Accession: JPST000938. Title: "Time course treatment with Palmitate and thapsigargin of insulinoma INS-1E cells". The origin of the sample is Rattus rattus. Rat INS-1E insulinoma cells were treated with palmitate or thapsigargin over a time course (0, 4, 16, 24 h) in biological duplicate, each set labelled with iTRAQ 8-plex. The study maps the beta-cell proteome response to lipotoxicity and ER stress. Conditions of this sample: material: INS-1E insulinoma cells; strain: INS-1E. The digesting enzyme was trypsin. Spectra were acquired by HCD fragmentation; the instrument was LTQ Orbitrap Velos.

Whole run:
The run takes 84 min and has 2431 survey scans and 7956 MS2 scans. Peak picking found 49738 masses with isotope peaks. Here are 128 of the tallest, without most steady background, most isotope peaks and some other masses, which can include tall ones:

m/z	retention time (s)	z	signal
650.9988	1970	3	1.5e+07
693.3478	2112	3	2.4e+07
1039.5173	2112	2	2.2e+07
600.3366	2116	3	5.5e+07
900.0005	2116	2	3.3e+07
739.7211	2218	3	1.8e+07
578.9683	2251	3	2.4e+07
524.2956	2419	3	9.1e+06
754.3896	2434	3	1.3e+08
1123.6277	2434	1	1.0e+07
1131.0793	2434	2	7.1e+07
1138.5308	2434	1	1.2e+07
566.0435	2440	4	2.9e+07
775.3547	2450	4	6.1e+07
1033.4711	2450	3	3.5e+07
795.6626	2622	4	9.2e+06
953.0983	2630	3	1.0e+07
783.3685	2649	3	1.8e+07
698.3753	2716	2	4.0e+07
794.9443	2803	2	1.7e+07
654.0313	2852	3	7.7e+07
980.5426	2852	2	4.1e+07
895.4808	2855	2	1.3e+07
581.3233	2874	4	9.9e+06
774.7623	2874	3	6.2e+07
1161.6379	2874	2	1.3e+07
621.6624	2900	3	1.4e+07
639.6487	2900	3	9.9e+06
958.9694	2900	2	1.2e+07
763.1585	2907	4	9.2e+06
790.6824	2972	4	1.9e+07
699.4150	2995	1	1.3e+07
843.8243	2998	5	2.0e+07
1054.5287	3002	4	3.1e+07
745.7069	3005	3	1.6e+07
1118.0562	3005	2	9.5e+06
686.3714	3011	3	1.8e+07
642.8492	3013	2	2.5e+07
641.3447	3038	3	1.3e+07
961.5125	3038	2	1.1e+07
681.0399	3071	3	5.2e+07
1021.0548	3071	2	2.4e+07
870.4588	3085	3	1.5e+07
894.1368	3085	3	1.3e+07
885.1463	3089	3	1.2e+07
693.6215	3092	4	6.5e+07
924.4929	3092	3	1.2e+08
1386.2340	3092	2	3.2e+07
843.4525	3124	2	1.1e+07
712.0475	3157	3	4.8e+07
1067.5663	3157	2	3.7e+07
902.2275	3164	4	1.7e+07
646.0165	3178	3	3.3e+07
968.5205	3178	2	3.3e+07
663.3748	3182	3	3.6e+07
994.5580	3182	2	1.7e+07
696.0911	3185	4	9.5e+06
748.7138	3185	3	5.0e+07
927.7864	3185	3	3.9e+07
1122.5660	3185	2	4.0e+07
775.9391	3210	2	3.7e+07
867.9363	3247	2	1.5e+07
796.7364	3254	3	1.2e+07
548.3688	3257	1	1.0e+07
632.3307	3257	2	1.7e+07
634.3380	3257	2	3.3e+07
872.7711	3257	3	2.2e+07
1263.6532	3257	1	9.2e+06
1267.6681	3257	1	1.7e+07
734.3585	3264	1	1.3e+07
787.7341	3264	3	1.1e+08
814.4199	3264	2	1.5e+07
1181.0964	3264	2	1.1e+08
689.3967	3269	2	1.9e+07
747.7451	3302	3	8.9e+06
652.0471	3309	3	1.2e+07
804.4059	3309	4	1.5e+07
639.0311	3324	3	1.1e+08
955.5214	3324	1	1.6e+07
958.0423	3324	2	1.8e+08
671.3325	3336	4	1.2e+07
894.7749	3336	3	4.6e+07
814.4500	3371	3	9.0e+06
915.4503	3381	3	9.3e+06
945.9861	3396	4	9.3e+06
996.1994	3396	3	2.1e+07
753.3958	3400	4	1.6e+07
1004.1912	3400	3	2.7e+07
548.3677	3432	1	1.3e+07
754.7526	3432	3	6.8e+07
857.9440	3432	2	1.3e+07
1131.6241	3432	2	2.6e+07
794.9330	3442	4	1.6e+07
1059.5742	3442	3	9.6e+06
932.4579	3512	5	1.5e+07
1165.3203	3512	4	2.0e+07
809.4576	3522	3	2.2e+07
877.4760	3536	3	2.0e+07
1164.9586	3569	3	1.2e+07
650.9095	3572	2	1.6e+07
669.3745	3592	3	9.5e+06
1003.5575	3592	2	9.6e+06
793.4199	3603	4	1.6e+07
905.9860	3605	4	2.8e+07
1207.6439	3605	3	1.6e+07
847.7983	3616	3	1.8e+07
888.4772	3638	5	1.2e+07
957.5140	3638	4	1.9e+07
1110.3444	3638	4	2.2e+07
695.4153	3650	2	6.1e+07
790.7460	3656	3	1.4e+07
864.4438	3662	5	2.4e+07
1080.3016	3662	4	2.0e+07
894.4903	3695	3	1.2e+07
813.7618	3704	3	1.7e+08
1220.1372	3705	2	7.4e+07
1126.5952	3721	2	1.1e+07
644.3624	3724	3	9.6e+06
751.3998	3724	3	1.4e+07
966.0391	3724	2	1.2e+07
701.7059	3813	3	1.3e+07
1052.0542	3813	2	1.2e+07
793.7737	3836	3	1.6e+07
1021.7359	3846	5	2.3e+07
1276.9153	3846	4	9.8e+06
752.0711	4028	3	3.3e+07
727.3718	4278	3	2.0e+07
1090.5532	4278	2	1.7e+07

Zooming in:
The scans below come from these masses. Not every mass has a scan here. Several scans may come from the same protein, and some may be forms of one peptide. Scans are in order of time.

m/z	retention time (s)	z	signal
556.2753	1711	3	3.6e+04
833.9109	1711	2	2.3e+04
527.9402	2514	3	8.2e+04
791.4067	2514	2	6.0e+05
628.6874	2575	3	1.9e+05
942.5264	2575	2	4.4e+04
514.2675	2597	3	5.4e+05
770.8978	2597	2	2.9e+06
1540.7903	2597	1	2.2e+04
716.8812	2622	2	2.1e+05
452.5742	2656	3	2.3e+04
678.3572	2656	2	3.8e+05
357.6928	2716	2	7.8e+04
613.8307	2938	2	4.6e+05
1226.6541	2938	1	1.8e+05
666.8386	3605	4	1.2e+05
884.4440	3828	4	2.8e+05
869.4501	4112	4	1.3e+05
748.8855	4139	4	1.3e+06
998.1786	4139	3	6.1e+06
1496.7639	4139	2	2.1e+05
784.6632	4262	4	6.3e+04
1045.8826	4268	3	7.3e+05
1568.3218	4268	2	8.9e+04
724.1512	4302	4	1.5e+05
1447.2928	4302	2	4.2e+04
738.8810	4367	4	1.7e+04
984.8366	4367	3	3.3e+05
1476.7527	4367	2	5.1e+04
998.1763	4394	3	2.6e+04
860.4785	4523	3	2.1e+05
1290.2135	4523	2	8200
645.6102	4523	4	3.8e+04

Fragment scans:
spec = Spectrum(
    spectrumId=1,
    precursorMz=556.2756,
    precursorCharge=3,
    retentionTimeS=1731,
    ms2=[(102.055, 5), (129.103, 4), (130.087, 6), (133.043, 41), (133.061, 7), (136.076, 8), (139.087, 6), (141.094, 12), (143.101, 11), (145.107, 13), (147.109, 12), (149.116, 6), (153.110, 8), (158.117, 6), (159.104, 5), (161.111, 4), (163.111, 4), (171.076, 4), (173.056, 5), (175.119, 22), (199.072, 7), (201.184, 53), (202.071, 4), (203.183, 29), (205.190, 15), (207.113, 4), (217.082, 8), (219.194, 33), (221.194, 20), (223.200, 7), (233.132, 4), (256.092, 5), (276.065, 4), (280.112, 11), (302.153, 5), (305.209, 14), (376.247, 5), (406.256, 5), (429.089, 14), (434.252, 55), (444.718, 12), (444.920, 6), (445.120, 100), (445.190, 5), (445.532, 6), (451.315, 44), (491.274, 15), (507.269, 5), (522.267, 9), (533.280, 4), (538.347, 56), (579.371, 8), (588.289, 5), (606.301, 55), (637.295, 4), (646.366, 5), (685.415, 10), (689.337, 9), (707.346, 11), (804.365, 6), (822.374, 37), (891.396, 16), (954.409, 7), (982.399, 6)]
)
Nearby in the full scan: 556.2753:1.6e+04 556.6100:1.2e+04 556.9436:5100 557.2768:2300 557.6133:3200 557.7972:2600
Assigned peaks:
451.315,y1
538.347,y2
685.415,y3
434.252,b1
491.274,b2
606.301,b3
707.346,b4
822.374,b5
982.399,b6
588.289,b3-H2O
689.337,b4-H2O
804.365,b5-H2O
406.256,a1
954.409,a6
102.055,imm E
133.043,imm C(cam)
305.209,whole tag
Top hit: [iTRAQ8plex]-EGDTDC[Carbamidomethyl]FSK[iTRAQ8plex] [firm]

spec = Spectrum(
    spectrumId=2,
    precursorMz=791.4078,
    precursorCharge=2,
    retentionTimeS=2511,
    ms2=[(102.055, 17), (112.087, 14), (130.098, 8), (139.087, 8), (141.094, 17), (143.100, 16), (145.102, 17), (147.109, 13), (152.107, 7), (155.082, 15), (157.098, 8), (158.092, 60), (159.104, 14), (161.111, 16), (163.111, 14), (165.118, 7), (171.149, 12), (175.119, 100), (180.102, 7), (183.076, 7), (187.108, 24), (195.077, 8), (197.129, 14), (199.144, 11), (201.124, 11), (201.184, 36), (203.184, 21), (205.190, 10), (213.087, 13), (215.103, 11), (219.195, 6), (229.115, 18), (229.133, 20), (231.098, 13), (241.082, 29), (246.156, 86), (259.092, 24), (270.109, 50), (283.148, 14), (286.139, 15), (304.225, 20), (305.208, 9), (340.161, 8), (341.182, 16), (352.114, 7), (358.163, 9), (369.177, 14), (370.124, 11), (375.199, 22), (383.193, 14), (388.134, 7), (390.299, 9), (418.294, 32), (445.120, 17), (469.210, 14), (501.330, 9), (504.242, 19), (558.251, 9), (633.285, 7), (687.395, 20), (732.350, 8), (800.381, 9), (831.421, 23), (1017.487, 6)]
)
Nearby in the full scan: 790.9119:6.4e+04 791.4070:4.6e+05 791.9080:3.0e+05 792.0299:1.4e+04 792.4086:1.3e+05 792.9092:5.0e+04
Assigned peaks:
175.119,y1
246.156,y2
375.199,y3
504.242,y4
633.285,y5
732.350,y6
831.421,y7
1017.487,y9
418.294,b1
158.092,y1-NH3
229.133,y2-NH3
501.330,b2-CH4SO
687.395,b4-CH4SO
390.299,a1
286.139,ADV internal
358.163,VEE internal
370.124,EEE-H2O internal
388.134,EEE internal
102.055,imm E
112.087,imm R-NH3
305.208,whole tag
Top hit: [iTRAQ8plex]-LM[Oxidation]ADVVEEEAR [firm]

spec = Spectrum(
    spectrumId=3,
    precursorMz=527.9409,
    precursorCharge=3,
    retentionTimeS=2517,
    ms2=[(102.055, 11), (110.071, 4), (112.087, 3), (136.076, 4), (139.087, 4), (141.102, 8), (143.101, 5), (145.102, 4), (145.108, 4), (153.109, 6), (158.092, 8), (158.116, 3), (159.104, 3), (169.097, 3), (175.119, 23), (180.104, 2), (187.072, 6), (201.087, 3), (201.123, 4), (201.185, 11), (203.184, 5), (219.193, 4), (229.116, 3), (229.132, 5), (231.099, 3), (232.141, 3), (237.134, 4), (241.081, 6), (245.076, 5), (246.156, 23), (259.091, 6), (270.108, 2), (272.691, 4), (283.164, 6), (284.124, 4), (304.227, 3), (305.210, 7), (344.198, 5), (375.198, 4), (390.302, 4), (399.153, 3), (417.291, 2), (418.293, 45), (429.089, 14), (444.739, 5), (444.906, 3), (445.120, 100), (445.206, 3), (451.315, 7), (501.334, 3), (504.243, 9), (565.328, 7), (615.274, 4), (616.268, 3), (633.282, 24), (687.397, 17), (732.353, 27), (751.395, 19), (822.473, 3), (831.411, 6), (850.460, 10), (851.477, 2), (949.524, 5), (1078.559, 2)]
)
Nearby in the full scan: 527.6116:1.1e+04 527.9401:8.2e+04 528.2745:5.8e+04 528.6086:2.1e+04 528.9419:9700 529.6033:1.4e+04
The same neutral mass as scan 2, at another charge and at about the same time. Shared peaks include that scan's b1, y1, y2, y3, y4, y5, y6 and y7.
Assigned peaks:
175.119,y1
246.156,y2
375.198,y3
504.243,y4
633.282,y5
732.353,y6
831.411,y7
418.293,b1
565.328,b2
751.395,b4
850.460,b5
949.524,b6
1078.559,b7
158.092,y1-NH3
229.132,y2-NH3
615.274,y5-H2O
616.268,y5-NH3
501.334,b2-CH4SO
687.397,b4-CH4SO
390.302,a1
822.473,a5
187.072,AD internal
201.087,EA internal
201.123,VE-CO internal
229.116,VE internal
231.099,EE-CO internal
241.081,EE-H2O internal
259.091,EE internal
102.055,imm E
112.087,imm R-NH3
305.210,whole tag
851.477,b5 isotope
Top hit: [iTRAQ8plex]-LM[Oxidation]ADVVEEEAR [firm]

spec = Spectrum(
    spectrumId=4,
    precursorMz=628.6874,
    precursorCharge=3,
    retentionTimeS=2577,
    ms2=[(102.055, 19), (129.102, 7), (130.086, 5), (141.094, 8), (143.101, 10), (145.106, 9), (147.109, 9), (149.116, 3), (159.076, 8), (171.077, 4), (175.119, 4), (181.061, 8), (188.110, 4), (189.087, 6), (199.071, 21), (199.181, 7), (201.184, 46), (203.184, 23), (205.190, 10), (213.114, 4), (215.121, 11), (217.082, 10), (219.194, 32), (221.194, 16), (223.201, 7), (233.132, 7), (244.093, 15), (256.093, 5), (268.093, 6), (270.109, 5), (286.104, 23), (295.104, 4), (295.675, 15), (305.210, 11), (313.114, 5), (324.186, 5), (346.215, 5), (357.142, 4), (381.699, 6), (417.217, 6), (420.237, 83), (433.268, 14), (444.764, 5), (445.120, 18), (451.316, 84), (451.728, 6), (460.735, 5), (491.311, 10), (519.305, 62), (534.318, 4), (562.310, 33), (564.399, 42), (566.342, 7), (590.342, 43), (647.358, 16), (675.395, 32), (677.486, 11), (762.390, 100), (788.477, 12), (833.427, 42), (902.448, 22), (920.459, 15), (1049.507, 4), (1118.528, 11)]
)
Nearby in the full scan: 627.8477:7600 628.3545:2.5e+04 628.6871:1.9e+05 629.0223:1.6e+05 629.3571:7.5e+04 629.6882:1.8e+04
Assigned peaks:
451.316,y1
564.399,y2
677.486,y3
420.237,b1
519.305,b2
590.342,b3
647.358,b4
762.390,b5
833.427,b6
920.459,b7
1049.507,b8
902.448,b7-H2O
1118.528,b9-H2O
491.311,a2
159.076,AS internal
189.087,SE-CO internal
199.071,SE-H2O internal
217.082,SE internal
244.093,AGD internal
102.055,imm E
305.210,whole tag
Top hit: [iTRAQ8plex]-DVAGDASESALLK[iTRAQ8plex] [firm]

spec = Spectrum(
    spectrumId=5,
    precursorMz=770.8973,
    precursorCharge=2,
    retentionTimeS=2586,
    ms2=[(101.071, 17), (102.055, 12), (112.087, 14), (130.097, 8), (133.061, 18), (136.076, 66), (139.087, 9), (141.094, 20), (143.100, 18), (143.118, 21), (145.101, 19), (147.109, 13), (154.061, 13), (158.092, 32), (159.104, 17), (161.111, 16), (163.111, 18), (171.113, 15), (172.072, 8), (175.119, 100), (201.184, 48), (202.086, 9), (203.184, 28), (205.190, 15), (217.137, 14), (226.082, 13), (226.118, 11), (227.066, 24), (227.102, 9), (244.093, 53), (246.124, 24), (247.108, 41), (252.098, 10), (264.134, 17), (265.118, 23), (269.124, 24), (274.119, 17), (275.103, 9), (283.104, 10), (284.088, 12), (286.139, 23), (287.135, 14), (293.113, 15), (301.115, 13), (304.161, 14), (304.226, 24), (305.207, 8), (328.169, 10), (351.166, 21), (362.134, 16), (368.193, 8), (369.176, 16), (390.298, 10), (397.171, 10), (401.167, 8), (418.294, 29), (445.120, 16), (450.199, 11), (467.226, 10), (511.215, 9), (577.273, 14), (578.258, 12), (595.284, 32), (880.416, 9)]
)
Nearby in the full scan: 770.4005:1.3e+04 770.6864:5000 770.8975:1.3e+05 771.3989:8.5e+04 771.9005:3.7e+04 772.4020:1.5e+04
Assigned peaks:
175.119,y1
304.161,y2
467.226,y3
595.284,y4
880.416,y7
418.294,b1
158.092,y1-NH3
287.135,y2-NH3
450.199,y3-NH3
577.273,y4-H2O
578.258,y4-NH3
390.298,a1
286.139,DGL internal
301.115,QDG internal
401.167,DGLD internal
101.071,imm Q
102.055,imm E
112.087,imm R-NH3
136.076,imm Y
305.207,whole tag
Top hit: [iTRAQ8plex]-LQDGLDQYER [firm]

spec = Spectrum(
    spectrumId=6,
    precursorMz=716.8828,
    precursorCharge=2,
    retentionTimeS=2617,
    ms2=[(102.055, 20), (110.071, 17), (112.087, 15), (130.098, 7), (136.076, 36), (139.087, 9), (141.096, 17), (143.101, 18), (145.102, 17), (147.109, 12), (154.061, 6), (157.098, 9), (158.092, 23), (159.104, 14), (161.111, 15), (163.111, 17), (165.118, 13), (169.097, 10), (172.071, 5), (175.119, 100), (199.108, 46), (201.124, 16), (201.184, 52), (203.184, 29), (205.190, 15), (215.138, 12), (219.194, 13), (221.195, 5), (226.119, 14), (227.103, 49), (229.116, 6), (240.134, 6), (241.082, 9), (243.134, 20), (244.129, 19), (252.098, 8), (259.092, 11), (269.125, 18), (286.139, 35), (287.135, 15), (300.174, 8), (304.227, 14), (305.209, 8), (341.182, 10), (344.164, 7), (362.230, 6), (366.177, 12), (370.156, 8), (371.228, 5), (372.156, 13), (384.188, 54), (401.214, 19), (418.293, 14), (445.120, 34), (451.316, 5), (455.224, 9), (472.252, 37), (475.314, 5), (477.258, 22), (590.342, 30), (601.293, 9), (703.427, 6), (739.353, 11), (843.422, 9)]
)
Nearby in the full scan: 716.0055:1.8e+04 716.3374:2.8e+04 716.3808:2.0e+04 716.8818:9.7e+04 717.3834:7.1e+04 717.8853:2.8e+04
Assigned peaks:
175.119,y1
401.214,y3
472.252,y4
601.293,y5
843.422,y7
418.293,b1
475.314,b2
590.342,b3
703.427,b4
158.092,y1-NH3
287.135,y2-NH3
384.188,y3-NH3
455.224,y4-NH3
286.139,GDL internal
102.055,imm E
112.087,imm R-NH3
305.209,whole tag
Top hit: [iTRAQ8plex]-LGDLEEAPER [firm]

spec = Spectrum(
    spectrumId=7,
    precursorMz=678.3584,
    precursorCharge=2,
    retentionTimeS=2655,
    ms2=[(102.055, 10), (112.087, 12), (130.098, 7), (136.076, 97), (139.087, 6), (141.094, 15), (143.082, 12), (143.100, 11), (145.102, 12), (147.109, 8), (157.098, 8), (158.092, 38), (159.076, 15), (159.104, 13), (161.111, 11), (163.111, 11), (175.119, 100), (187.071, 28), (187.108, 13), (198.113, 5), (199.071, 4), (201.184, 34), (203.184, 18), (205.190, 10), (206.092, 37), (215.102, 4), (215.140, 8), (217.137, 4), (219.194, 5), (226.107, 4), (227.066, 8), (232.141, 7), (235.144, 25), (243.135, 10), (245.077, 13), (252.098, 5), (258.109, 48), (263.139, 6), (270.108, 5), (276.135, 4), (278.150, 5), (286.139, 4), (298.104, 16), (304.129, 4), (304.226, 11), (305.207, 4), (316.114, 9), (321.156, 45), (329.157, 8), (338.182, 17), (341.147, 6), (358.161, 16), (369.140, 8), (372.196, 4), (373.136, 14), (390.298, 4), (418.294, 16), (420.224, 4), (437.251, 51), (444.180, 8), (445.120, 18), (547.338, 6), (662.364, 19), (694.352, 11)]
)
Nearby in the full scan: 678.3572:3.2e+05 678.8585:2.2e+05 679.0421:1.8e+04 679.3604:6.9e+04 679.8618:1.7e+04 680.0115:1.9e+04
Assigned peaks:
175.119,y1
338.182,y2
437.251,y3
694.352,y6
418.294,b1
547.338,b2
662.364,b3
158.092,y1-NH3
321.156,y2-NH3
420.224,y3-NH3
390.298,a1
143.082,AA internal
159.076,DA-CO internal
187.071,DA internal
187.108,DV-CO internal
215.102,DV internal
227.066,ED-H2O internal
235.144,VY-CO internal
245.077,ED internal
258.109,DAA internal
263.139,VY internal
286.139,ADV internal
298.104,EDA-H2O internal
316.114,EDA internal
373.136,DAAD internal
102.055,imm E
112.087,imm R-NH3
136.076,imm Y
305.207,whole tag
Top hit: [iTRAQ8plex]-LEDAADVYR [firm]

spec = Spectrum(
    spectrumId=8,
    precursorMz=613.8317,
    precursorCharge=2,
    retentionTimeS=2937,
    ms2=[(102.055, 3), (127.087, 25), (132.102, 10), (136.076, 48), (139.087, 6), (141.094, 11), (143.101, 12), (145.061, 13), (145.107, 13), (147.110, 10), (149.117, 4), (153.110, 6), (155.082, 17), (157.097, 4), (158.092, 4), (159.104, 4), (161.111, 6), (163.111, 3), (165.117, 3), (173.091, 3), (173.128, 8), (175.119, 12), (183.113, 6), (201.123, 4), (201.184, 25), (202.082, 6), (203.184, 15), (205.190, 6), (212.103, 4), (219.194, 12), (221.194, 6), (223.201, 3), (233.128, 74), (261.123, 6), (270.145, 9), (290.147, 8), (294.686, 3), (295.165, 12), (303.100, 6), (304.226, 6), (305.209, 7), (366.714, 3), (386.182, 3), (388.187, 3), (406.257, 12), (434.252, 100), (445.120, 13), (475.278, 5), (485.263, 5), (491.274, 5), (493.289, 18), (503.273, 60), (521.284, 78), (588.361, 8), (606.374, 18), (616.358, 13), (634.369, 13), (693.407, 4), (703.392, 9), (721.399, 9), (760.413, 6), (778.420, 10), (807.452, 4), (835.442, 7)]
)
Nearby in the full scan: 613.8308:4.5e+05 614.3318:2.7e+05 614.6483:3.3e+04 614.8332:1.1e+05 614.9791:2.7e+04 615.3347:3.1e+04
Assigned peaks:
132.102,y1
295.165,y2
434.252,b1
521.284,b2
634.369,b3
721.399,b4
778.420,b5
835.442,b6
503.273,b2-H2O
616.358,b3-H2O
703.392,b4-H2O
760.413,b5-H2O
406.257,a1
493.289,a2
606.374,a3
693.407,a4
807.452,a6
127.087,GP-CO internal
145.061,SG internal
155.082,GP internal
173.128,SL-CO internal
183.113,SL-H2O internal
201.123,SL internal
202.082,SGG internal
212.103,GGP internal
233.128,PY-CO internal
261.123,PY internal
102.055,imm E
136.076,imm Y
305.209,whole tag
Top hit: [iTRAQ8plex]-ESLSGGPYL [firm]

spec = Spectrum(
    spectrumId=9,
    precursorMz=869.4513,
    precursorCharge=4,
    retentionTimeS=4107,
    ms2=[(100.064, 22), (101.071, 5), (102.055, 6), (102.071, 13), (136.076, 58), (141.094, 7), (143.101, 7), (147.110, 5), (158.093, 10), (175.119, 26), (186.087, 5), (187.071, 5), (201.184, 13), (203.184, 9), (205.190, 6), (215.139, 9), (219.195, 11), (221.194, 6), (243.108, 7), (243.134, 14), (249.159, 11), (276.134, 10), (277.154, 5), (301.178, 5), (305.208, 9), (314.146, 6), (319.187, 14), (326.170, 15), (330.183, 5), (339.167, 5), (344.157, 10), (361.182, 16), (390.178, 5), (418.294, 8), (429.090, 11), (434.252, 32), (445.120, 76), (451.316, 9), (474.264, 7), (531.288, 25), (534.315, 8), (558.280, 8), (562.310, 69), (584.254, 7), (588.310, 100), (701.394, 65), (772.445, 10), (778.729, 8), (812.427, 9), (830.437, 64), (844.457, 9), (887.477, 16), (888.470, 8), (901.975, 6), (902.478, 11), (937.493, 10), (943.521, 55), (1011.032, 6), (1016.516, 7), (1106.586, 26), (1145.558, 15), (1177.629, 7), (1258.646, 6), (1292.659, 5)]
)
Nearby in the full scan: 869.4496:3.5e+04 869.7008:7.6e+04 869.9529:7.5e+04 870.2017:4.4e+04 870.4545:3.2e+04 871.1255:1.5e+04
Assigned peaks:
175.119,y1
361.182,y3
474.264,y4
531.288,y5
588.310,y6
701.394,y7
830.437,y8
943.521,y9
1106.586,y10
1177.629,y11
434.252,b1
562.310,b2
772.445,b4
887.477,b5
1016.516,b6
1145.558,b7
158.093,y1-NH3
344.157,y3-NH3
812.427,y8-H2O
534.315,a2
186.087,NA internal
187.071,GE internal
215.139,LE-CO internal
243.108,QN internal
243.134,LE internal
249.159,YL-CO internal
276.134,FQ internal
277.154,YL internal
314.146,QNA internal
326.170,PLD internal
390.178,FQN internal
584.254,PLDEE internal
101.071,imm Q
102.055,imm E
136.076,imm Y
305.208,whole tag
888.470,b5 isotope
Top hit: [iTRAQ8plex]-EQPLDEEMK[iTRAQ8plex]EAFQNAYLELGGLGER [good]

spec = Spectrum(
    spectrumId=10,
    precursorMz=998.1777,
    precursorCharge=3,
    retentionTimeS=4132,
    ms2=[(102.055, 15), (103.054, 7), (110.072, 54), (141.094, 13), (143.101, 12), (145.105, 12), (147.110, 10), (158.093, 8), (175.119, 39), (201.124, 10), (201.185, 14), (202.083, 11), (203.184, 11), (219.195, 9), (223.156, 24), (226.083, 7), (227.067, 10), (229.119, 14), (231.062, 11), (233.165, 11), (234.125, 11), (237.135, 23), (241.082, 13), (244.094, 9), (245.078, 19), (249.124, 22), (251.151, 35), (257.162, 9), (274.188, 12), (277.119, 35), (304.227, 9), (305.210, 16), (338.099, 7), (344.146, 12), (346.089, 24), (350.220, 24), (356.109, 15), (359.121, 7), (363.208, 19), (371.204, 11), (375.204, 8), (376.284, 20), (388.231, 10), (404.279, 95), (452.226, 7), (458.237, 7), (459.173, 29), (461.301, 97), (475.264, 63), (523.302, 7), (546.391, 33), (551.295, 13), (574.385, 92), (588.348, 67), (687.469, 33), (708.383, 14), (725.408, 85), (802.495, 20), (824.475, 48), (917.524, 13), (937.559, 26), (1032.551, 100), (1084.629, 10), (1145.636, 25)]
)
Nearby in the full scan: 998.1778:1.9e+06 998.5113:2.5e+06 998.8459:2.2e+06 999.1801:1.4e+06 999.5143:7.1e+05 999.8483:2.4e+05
Assigned peaks:
175.119,y1
274.188,y2
388.231,y3
475.264,y4
588.348,y5
725.408,y6
363.208,y6^2
824.475,y7
937.559,y8
1084.629,y9
404.279,b1
461.301,b2
574.385,b3
687.469,b4
802.495,b5
917.524,b6
1032.551,b7
1145.636,b8
158.093,y1-NH3
257.162,y2-NH3
371.204,y3-NH3
458.237,y4-NH3
708.383,y6-NH3
376.284,a1
546.391,a3
201.124,LS internal
202.083,SN internal
223.156,HL-CO internal
226.083,EN-H2O internal
227.067,ED-H2O internal
229.119,ID internal
231.062,DD internal
237.135,VH internal
244.094,EN internal
245.078,ED internal
249.124,FE-CO internal
251.151,HL internal
277.119,FE internal
344.146,IDD internal
346.089,DDD internal
350.220,LVH internal
359.121,DEN internal
375.204,NFL internal
452.226,HLSN internal
459.173,IDDD internal
102.055,imm E
110.072,imm H
305.210,whole tag
Top hit: [iTRAQ8plex]-VGIIDDDIFEEDENFLVHLSNVR [firm]

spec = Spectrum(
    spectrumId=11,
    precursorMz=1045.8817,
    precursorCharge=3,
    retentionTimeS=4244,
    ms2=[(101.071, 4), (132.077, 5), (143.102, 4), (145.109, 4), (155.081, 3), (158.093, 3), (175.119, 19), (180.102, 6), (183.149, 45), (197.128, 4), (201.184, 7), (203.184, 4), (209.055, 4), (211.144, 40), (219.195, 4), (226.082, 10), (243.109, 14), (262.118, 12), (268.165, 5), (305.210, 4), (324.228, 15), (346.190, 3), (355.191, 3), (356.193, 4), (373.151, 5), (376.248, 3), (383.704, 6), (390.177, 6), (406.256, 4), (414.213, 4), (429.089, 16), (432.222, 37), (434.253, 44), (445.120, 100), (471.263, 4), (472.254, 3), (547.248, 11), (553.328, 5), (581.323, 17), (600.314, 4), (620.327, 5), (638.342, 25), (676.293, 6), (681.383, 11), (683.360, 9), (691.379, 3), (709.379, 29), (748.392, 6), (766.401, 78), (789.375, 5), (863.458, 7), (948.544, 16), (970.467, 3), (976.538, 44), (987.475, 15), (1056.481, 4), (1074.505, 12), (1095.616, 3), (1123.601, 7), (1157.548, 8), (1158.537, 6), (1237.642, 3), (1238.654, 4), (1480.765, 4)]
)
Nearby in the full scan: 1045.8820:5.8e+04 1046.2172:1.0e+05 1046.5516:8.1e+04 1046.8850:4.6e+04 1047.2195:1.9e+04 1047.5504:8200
Assigned peaks:
175.119,y1
432.222,y3
547.248,y4
676.293,y5
789.375,y6
987.475,y8
1074.505,y9
434.253,b1
581.323,b2
638.342,b3
709.379,b4
766.401,b5
863.458,b6
976.538,b7
1123.601,b8
1237.642,b9
158.093,y1-NH3
414.213,y3-H2O
970.467,y8-NH3
1056.481,y9-H2O
1157.548,y10-CH4SO
1480.765,y13-CH4SO
620.327,b3-H2O
691.379,b4-H2O
748.392,b5-H2O
406.256,a1
553.328,a2
681.383,a4
948.544,a7
1095.616,a8
155.081,GP internal
183.149,PL-CO internal
211.144,PL internal
243.109,NQ internal
262.118,FN internal
268.165,GPL internal
324.228,ILP internal
356.193,NQI internal
390.177,FNQ internal
471.263,PLLM[Oxidation] internal
472.254,PLFN internal
600.314,PLFNQ internal
101.071,imm Q
305.210,whole tag
1158.537,y10-CH4SO isotope
1238.654,b9 isotope
Top hit: [iTRAQ8plex]-EFGAGPLFNQILPLLM[Oxidation]SPTLEDQER [firm]

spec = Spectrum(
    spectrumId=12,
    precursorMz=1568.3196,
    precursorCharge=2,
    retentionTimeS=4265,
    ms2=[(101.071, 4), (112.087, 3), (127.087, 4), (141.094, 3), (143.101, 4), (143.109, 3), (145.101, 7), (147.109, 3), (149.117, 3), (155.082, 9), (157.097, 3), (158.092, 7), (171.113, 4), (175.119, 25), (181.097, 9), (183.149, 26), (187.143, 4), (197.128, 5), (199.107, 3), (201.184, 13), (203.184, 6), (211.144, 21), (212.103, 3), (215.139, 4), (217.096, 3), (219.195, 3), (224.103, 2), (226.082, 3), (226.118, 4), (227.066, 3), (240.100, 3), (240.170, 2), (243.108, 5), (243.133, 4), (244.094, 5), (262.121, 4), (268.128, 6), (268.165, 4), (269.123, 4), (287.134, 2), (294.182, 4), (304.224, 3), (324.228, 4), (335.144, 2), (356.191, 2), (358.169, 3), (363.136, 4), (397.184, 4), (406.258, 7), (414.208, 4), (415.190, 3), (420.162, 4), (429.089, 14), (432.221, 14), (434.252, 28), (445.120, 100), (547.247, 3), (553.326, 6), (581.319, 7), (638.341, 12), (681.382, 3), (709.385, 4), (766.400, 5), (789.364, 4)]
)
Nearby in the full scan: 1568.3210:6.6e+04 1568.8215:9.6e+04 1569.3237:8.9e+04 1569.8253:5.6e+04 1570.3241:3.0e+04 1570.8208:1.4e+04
The same neutral mass as scan 11, at another charge and at about the same time. Recurring here: scan 11's b2, b3, b4, b5, y1, y3, y4 and y6.
Assigned peaks:
175.119,y1
432.221,y3
547.247,y4
789.364,y6
434.252,b1
581.319,b2
638.341,b3
709.385,b4
766.400,b5
158.092,y1-NH3
287.134,y2-NH3
414.208,y3-H2O
415.190,y3-NH3
406.258,a1
553.326,a2
681.382,a4
226.118,AGP internal
268.165,GPL internal
324.228,ILP internal
356.191,NQI internal
101.071,imm Q
112.087,imm R-NH3
Top hit: [iTRAQ8plex]-EFGAGPLFNQILPLLM[Oxidation]SPTLEDQER [good]

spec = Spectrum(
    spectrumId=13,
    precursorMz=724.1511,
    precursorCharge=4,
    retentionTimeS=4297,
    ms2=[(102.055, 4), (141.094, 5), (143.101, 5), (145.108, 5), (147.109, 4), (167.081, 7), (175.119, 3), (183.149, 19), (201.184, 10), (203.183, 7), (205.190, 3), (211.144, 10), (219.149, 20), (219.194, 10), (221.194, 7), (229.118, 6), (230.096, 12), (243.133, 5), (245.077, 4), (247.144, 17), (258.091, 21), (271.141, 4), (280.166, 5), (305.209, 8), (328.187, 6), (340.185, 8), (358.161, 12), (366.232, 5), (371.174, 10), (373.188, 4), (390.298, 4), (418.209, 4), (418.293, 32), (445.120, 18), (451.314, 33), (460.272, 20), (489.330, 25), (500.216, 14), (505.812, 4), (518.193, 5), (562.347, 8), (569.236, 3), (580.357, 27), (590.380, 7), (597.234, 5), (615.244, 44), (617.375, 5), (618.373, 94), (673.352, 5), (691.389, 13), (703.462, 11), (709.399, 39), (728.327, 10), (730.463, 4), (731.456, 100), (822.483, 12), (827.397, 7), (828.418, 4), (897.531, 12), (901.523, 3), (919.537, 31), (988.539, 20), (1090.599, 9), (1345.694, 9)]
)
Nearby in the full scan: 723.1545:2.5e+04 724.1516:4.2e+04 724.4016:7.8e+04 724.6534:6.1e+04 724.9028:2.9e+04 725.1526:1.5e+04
Assigned peaks:
451.314,y1
580.357,y2
709.399,y3
822.483,y4
919.537,y5
460.272,y5^2
1090.599,y7
418.293,b1
489.330,b2
618.373,b3
731.456,b4
988.539,b6
1345.694,b9
562.347,y2-H2O
691.389,y3-H2O
901.523,y5-H2O
390.298,a1
590.380,a3
703.462,a4
183.149,LP-CO internal
211.144,LP internal
219.149,VF-CO internal
229.118,DL internal
230.096,PC[Carbamidomethyl]-CO internal
243.133,EL internal
245.077,ED internal
247.144,VF internal
258.091,PC[Carbamidomethyl] internal
271.141,VGN internal
328.187,DLV internal
340.185,ELP internal
358.161,LED internal
371.174,LPC[Carbamidomethyl] internal
418.209,FVGN internal
500.216,ELPC[Carbamidomethyl] internal
518.193,C[Carbamidomethyl]LED internal
615.244,PC[Carbamidomethyl]LED internal
728.327,PC[Carbamidomethyl]LEDL internal
102.055,imm E
305.209,whole tag
Top hit: [iTRAQ8plex]-LAELPC[Carbamidomethyl]LEDLVFVGNPLEEK[iTRAQ8plex] [firm]

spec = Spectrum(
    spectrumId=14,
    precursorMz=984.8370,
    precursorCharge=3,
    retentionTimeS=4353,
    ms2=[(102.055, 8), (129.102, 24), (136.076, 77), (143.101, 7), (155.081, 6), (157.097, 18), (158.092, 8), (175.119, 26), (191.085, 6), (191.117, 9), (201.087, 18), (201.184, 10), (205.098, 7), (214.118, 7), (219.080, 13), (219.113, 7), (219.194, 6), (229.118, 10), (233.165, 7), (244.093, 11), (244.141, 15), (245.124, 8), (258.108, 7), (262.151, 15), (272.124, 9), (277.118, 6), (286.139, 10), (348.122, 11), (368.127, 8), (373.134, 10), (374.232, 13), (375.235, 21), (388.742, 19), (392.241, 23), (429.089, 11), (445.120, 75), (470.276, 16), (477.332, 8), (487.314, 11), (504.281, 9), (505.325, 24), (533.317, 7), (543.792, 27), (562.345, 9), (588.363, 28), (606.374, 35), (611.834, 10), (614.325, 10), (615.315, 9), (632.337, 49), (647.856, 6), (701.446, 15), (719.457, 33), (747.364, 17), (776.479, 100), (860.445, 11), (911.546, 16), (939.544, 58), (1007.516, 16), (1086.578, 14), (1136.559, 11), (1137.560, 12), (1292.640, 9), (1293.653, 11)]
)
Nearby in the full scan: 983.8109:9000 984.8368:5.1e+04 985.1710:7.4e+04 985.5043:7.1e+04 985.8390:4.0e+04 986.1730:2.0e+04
Assigned peaks:
175.119,y1
262.151,y2
375.235,y3
504.281,y4
632.337,y5
747.364,y6
860.445,y7
1007.516,y8
1136.559,y9
1292.640,y11
392.241,b1
505.325,b2
606.374,b3
719.457,b4
776.479,b5
939.544,b6
1086.578,b7
158.092,y1-NH3
244.141,y2-H2O
245.124,y2-NH3
614.325,y5-H2O
615.315,y5-NH3
487.314,b2-H2O
588.363,b3-H2O
701.446,b4-H2O
477.332,a2
911.546,a6
129.102,GV-CO internal
157.097,GV internal
191.085,M[Oxidation]A-CO internal
191.117,AF-CO internal
201.087,AE internal
205.098,FG internal
214.118,GVG internal
219.080,M[Oxidation]A internal
219.113,AF internal
229.118,VE internal
244.093,DQ internal
258.108,QE internal
272.124,AEA internal
277.118,EF internal
286.139,GVE internal
348.122,M[Oxidation]AE internal
368.127,GYM[Oxidation] internal
373.134,DQE internal
102.055,imm E
136.076,imm Y
1137.560,y9 isotope
1293.653,y11 isotope
Top hit: [iTRAQ8plex]-SLTLGYM[Oxidation]AEAFGVGVEFIDQELSR [firm]

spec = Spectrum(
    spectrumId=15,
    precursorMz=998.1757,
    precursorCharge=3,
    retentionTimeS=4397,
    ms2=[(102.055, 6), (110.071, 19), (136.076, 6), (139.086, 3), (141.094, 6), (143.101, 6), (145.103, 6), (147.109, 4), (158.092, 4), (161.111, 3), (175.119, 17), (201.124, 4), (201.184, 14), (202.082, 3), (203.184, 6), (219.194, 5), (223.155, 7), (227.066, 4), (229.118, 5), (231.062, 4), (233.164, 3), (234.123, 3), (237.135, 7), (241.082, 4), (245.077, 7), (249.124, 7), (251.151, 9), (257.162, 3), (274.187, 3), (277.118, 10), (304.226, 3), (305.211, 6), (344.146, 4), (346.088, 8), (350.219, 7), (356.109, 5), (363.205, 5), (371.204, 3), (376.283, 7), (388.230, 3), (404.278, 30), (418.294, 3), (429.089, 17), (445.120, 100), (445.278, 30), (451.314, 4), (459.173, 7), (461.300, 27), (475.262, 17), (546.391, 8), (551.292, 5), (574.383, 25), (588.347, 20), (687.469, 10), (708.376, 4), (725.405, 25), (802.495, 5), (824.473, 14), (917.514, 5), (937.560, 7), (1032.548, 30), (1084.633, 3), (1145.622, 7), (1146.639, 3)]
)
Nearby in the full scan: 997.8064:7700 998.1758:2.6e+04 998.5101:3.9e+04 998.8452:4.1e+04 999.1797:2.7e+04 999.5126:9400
Same precursor as scan 10, but 4 min later. The peaks in common include that scan's y3, y4, y5, y6, y6^2, y7, y8 and y9.
Assigned peaks:
175.119,y1
274.187,y2
388.230,y3
475.262,y4
588.347,y5
725.405,y6
363.205,y6^2
824.473,y7
937.560,y8
1084.633,y9
404.278,b1
461.300,b2
574.383,b3
687.469,b4
802.495,b5
917.514,b6
1032.548,b7
1145.622,b8
158.092,y1-NH3
257.162,y2-NH3
371.204,y3-NH3
708.376,y6-NH3
376.283,a1
546.391,a3
201.124,LS internal
202.082,SN internal
223.155,HL-CO internal
227.066,ED-H2O internal
229.118,ID internal
231.062,DD internal
237.135,VH internal
245.077,ED internal
249.124,FE-CO internal
251.151,HL internal
277.118,FE internal
344.146,IDD internal
346.088,DDD internal
350.219,LVH internal
459.173,IDDD internal
102.055,imm E
110.071,imm H
305.211,whole tag
1146.639,b8 isotope
Top hit: [iTRAQ8plex]-VGIIDDDIFEEDENFLVHLSNVR [firm]

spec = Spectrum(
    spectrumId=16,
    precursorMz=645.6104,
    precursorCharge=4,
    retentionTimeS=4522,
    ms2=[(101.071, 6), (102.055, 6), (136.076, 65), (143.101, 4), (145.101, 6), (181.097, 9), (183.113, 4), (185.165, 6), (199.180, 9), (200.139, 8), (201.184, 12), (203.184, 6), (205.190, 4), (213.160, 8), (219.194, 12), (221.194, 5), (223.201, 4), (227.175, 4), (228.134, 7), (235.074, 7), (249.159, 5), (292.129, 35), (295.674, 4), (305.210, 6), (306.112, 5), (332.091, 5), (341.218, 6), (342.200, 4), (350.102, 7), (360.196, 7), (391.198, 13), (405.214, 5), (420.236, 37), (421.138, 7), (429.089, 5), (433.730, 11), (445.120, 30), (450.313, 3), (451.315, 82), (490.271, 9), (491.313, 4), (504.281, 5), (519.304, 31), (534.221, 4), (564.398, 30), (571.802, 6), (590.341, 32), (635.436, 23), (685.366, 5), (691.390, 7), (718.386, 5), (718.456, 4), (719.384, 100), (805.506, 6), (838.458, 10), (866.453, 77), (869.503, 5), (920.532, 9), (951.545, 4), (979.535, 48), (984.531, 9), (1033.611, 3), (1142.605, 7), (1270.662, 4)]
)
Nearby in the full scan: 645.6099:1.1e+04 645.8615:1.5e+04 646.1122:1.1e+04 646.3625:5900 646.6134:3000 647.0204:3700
Assigned peaks:
451.315,y1
564.398,y2
635.436,y3
869.503,y5
984.531,y6
420.236,b1
519.304,b2
590.341,b3
719.384,b4
866.453,b5
979.535,b6
1142.605,b7
1270.662,b8
805.506,y5-CH4SO
920.532,y6-CH4SO
1033.611,y7-CH4SO
491.313,a2
691.390,a4
838.458,a5
951.545,a6
185.165,VL-CO internal
199.180,LI-CO internal
200.139,QV-CO internal
213.160,VL internal
227.175,LI internal
228.134,QV internal
235.074,SM[Oxidation] internal
292.129,YQ internal
306.112,SM[Oxidation]A internal
332.091,DSM[Oxidation]-H2O internal
341.218,QVL internal
342.200,LID internal
350.102,DSM[Oxidation] internal
391.198,YQV internal
405.214,LYQ internal
421.138,DSM[Oxidation]A internal
504.281,LYQV internal
101.071,imm Q
102.055,imm E
136.076,imm Y
305.210,whole tag
Top hit: [iTRAQ8plex]-DVAEFLYQVLIDSM[Oxidation]ALK[iTRAQ8plex] [firm]

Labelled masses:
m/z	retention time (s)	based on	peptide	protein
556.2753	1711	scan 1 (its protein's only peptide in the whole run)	[iTRAQ8plex]-EGDTDC[Carbamidomethyl]FSK[iTRAQ8plex]	Ophn1 (rests on one peptide)
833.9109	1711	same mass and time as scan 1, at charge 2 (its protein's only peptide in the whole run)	[iTRAQ8plex]-EGDTDC[Carbamidomethyl]FSK[iTRAQ8plex]	Ophn1 (rests on one peptide)
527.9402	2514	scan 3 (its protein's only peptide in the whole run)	[iTRAQ8plex]-LM[Oxidation]ADVVEEEAR	Dcp1a (rests on one peptide)
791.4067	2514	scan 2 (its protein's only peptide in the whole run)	[iTRAQ8plex]-LM[Oxidation]ADVVEEEAR	Dcp1a (rests on one peptide)
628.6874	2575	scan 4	[iTRAQ8plex]-DVAGDASESALLK[iTRAQ8plex]	Atp1a3
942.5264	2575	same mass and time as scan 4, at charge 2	[iTRAQ8plex]-DVAGDASESALLK[iTRAQ8plex]	Atp1a3
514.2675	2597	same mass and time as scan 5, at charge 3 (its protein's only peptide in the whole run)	[iTRAQ8plex]-LQDGLDQYER	Armh3 (rests on one peptide)
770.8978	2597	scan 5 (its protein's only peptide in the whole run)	[iTRAQ8plex]-LQDGLDQYER	Armh3 (rests on one peptide)
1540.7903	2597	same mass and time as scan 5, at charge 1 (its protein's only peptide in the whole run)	[iTRAQ8plex]-LQDGLDQYER	Armh3 (rests on one peptide)
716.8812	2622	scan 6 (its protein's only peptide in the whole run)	[iTRAQ8plex]-LGDLEEAPER	Slc20a1 (rests on one peptide)
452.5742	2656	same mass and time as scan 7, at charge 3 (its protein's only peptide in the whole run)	[iTRAQ8plex]-LEDAADVYR	Naa15 (rests on one peptide)
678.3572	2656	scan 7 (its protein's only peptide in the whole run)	[iTRAQ8plex]-LEDAADVYR	Naa15 (rests on one peptide)
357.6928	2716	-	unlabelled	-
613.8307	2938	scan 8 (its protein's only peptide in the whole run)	[iTRAQ8plex]-ESLSGGPYL	Naa38 (rests on one peptide)
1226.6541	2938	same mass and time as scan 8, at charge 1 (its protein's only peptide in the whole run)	[iTRAQ8plex]-ESLSGGPYL	Naa38 (rests on one peptide)
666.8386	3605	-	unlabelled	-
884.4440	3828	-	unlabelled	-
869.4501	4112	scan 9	[iTRAQ8plex]-EQPLDEEMK[iTRAQ8plex]EAFQNAYLELGGLGER	Atp1a3
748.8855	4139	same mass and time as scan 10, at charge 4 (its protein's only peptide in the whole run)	[iTRAQ8plex]-VGIIDDDIFEEDENFLVHLSNVR	Slc8a1 (rests on one peptide)
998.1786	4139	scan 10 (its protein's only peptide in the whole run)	[iTRAQ8plex]-VGIIDDDIFEEDENFLVHLSNVR	Slc8a1 (rests on one peptide)
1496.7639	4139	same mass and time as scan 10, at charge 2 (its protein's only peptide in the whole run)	[iTRAQ8plex]-VGIIDDDIFEEDENFLVHLSNVR	Slc8a1 (rests on one peptide)
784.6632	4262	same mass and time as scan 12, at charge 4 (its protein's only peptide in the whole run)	[iTRAQ8plex]-EFGAGPLFNQILPLLM[Oxidation]SPTLEDQER	Sf3b1 (rests on one peptide)
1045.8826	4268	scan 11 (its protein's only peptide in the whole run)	[iTRAQ8plex]-EFGAGPLFNQILPLLM[Oxidation]SPTLEDQER	Sf3b1 (rests on one peptide)
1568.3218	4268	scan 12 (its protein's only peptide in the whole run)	[iTRAQ8plex]-EFGAGPLFNQILPLLM[Oxidation]SPTLEDQER	Sf3b1 (rests on one peptide)
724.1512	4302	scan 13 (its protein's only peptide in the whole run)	[iTRAQ8plex]-LAELPC[Carbamidomethyl]LEDLVFVGNPLEEK[iTRAQ8plex]	Dnal1 (rests on one peptide)
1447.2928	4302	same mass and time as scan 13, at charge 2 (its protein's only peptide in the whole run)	[iTRAQ8plex]-LAELPC[Carbamidomethyl]LEDLVFVGNPLEEK[iTRAQ8plex]	Dnal1 (rests on one peptide)
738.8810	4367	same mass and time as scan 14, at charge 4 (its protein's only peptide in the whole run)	[iTRAQ8plex]-SLTLGYM[Oxidation]AEAFGVGVEFIDQELSR	Psmd6 (rests on one peptide)
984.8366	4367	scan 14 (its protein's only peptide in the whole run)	[iTRAQ8plex]-SLTLGYM[Oxidation]AEAFGVGVEFIDQELSR	Psmd6 (rests on one peptide)
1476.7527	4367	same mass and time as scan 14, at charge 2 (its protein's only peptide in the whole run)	[iTRAQ8plex]-SLTLGYM[Oxidation]AEAFGVGVEFIDQELSR	Psmd6 (rests on one peptide)
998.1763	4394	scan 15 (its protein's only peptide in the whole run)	[iTRAQ8plex]-VGIIDDDIFEEDENFLVHLSNVR	Slc8a1 (rests on one peptide)
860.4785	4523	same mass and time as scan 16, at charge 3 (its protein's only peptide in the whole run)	[iTRAQ8plex]-DVAEFLYQVLIDSM[Oxidation]ALK[iTRAQ8plex]	Srprb (rests on one peptide)
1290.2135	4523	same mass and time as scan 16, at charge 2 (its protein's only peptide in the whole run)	[iTRAQ8plex]-DVAEFLYQVLIDSM[Oxidation]ALK[iTRAQ8plex]	Srprb (rests on one peptide)
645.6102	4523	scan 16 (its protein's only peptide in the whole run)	[iTRAQ8plex]-DVAEFLYQVLIDSM[Oxidation]ALK[iTRAQ8plex]	Srprb (rests on one peptide)

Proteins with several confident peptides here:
- Scans 4 and 9: 2 peptides of Sodium/potassium-transporting ATPase subunit alpha-3 (Atp1a3, P06687, Rattus norvegicus). These scans cover residues 436-448 and 517-541 of its 1013 residues.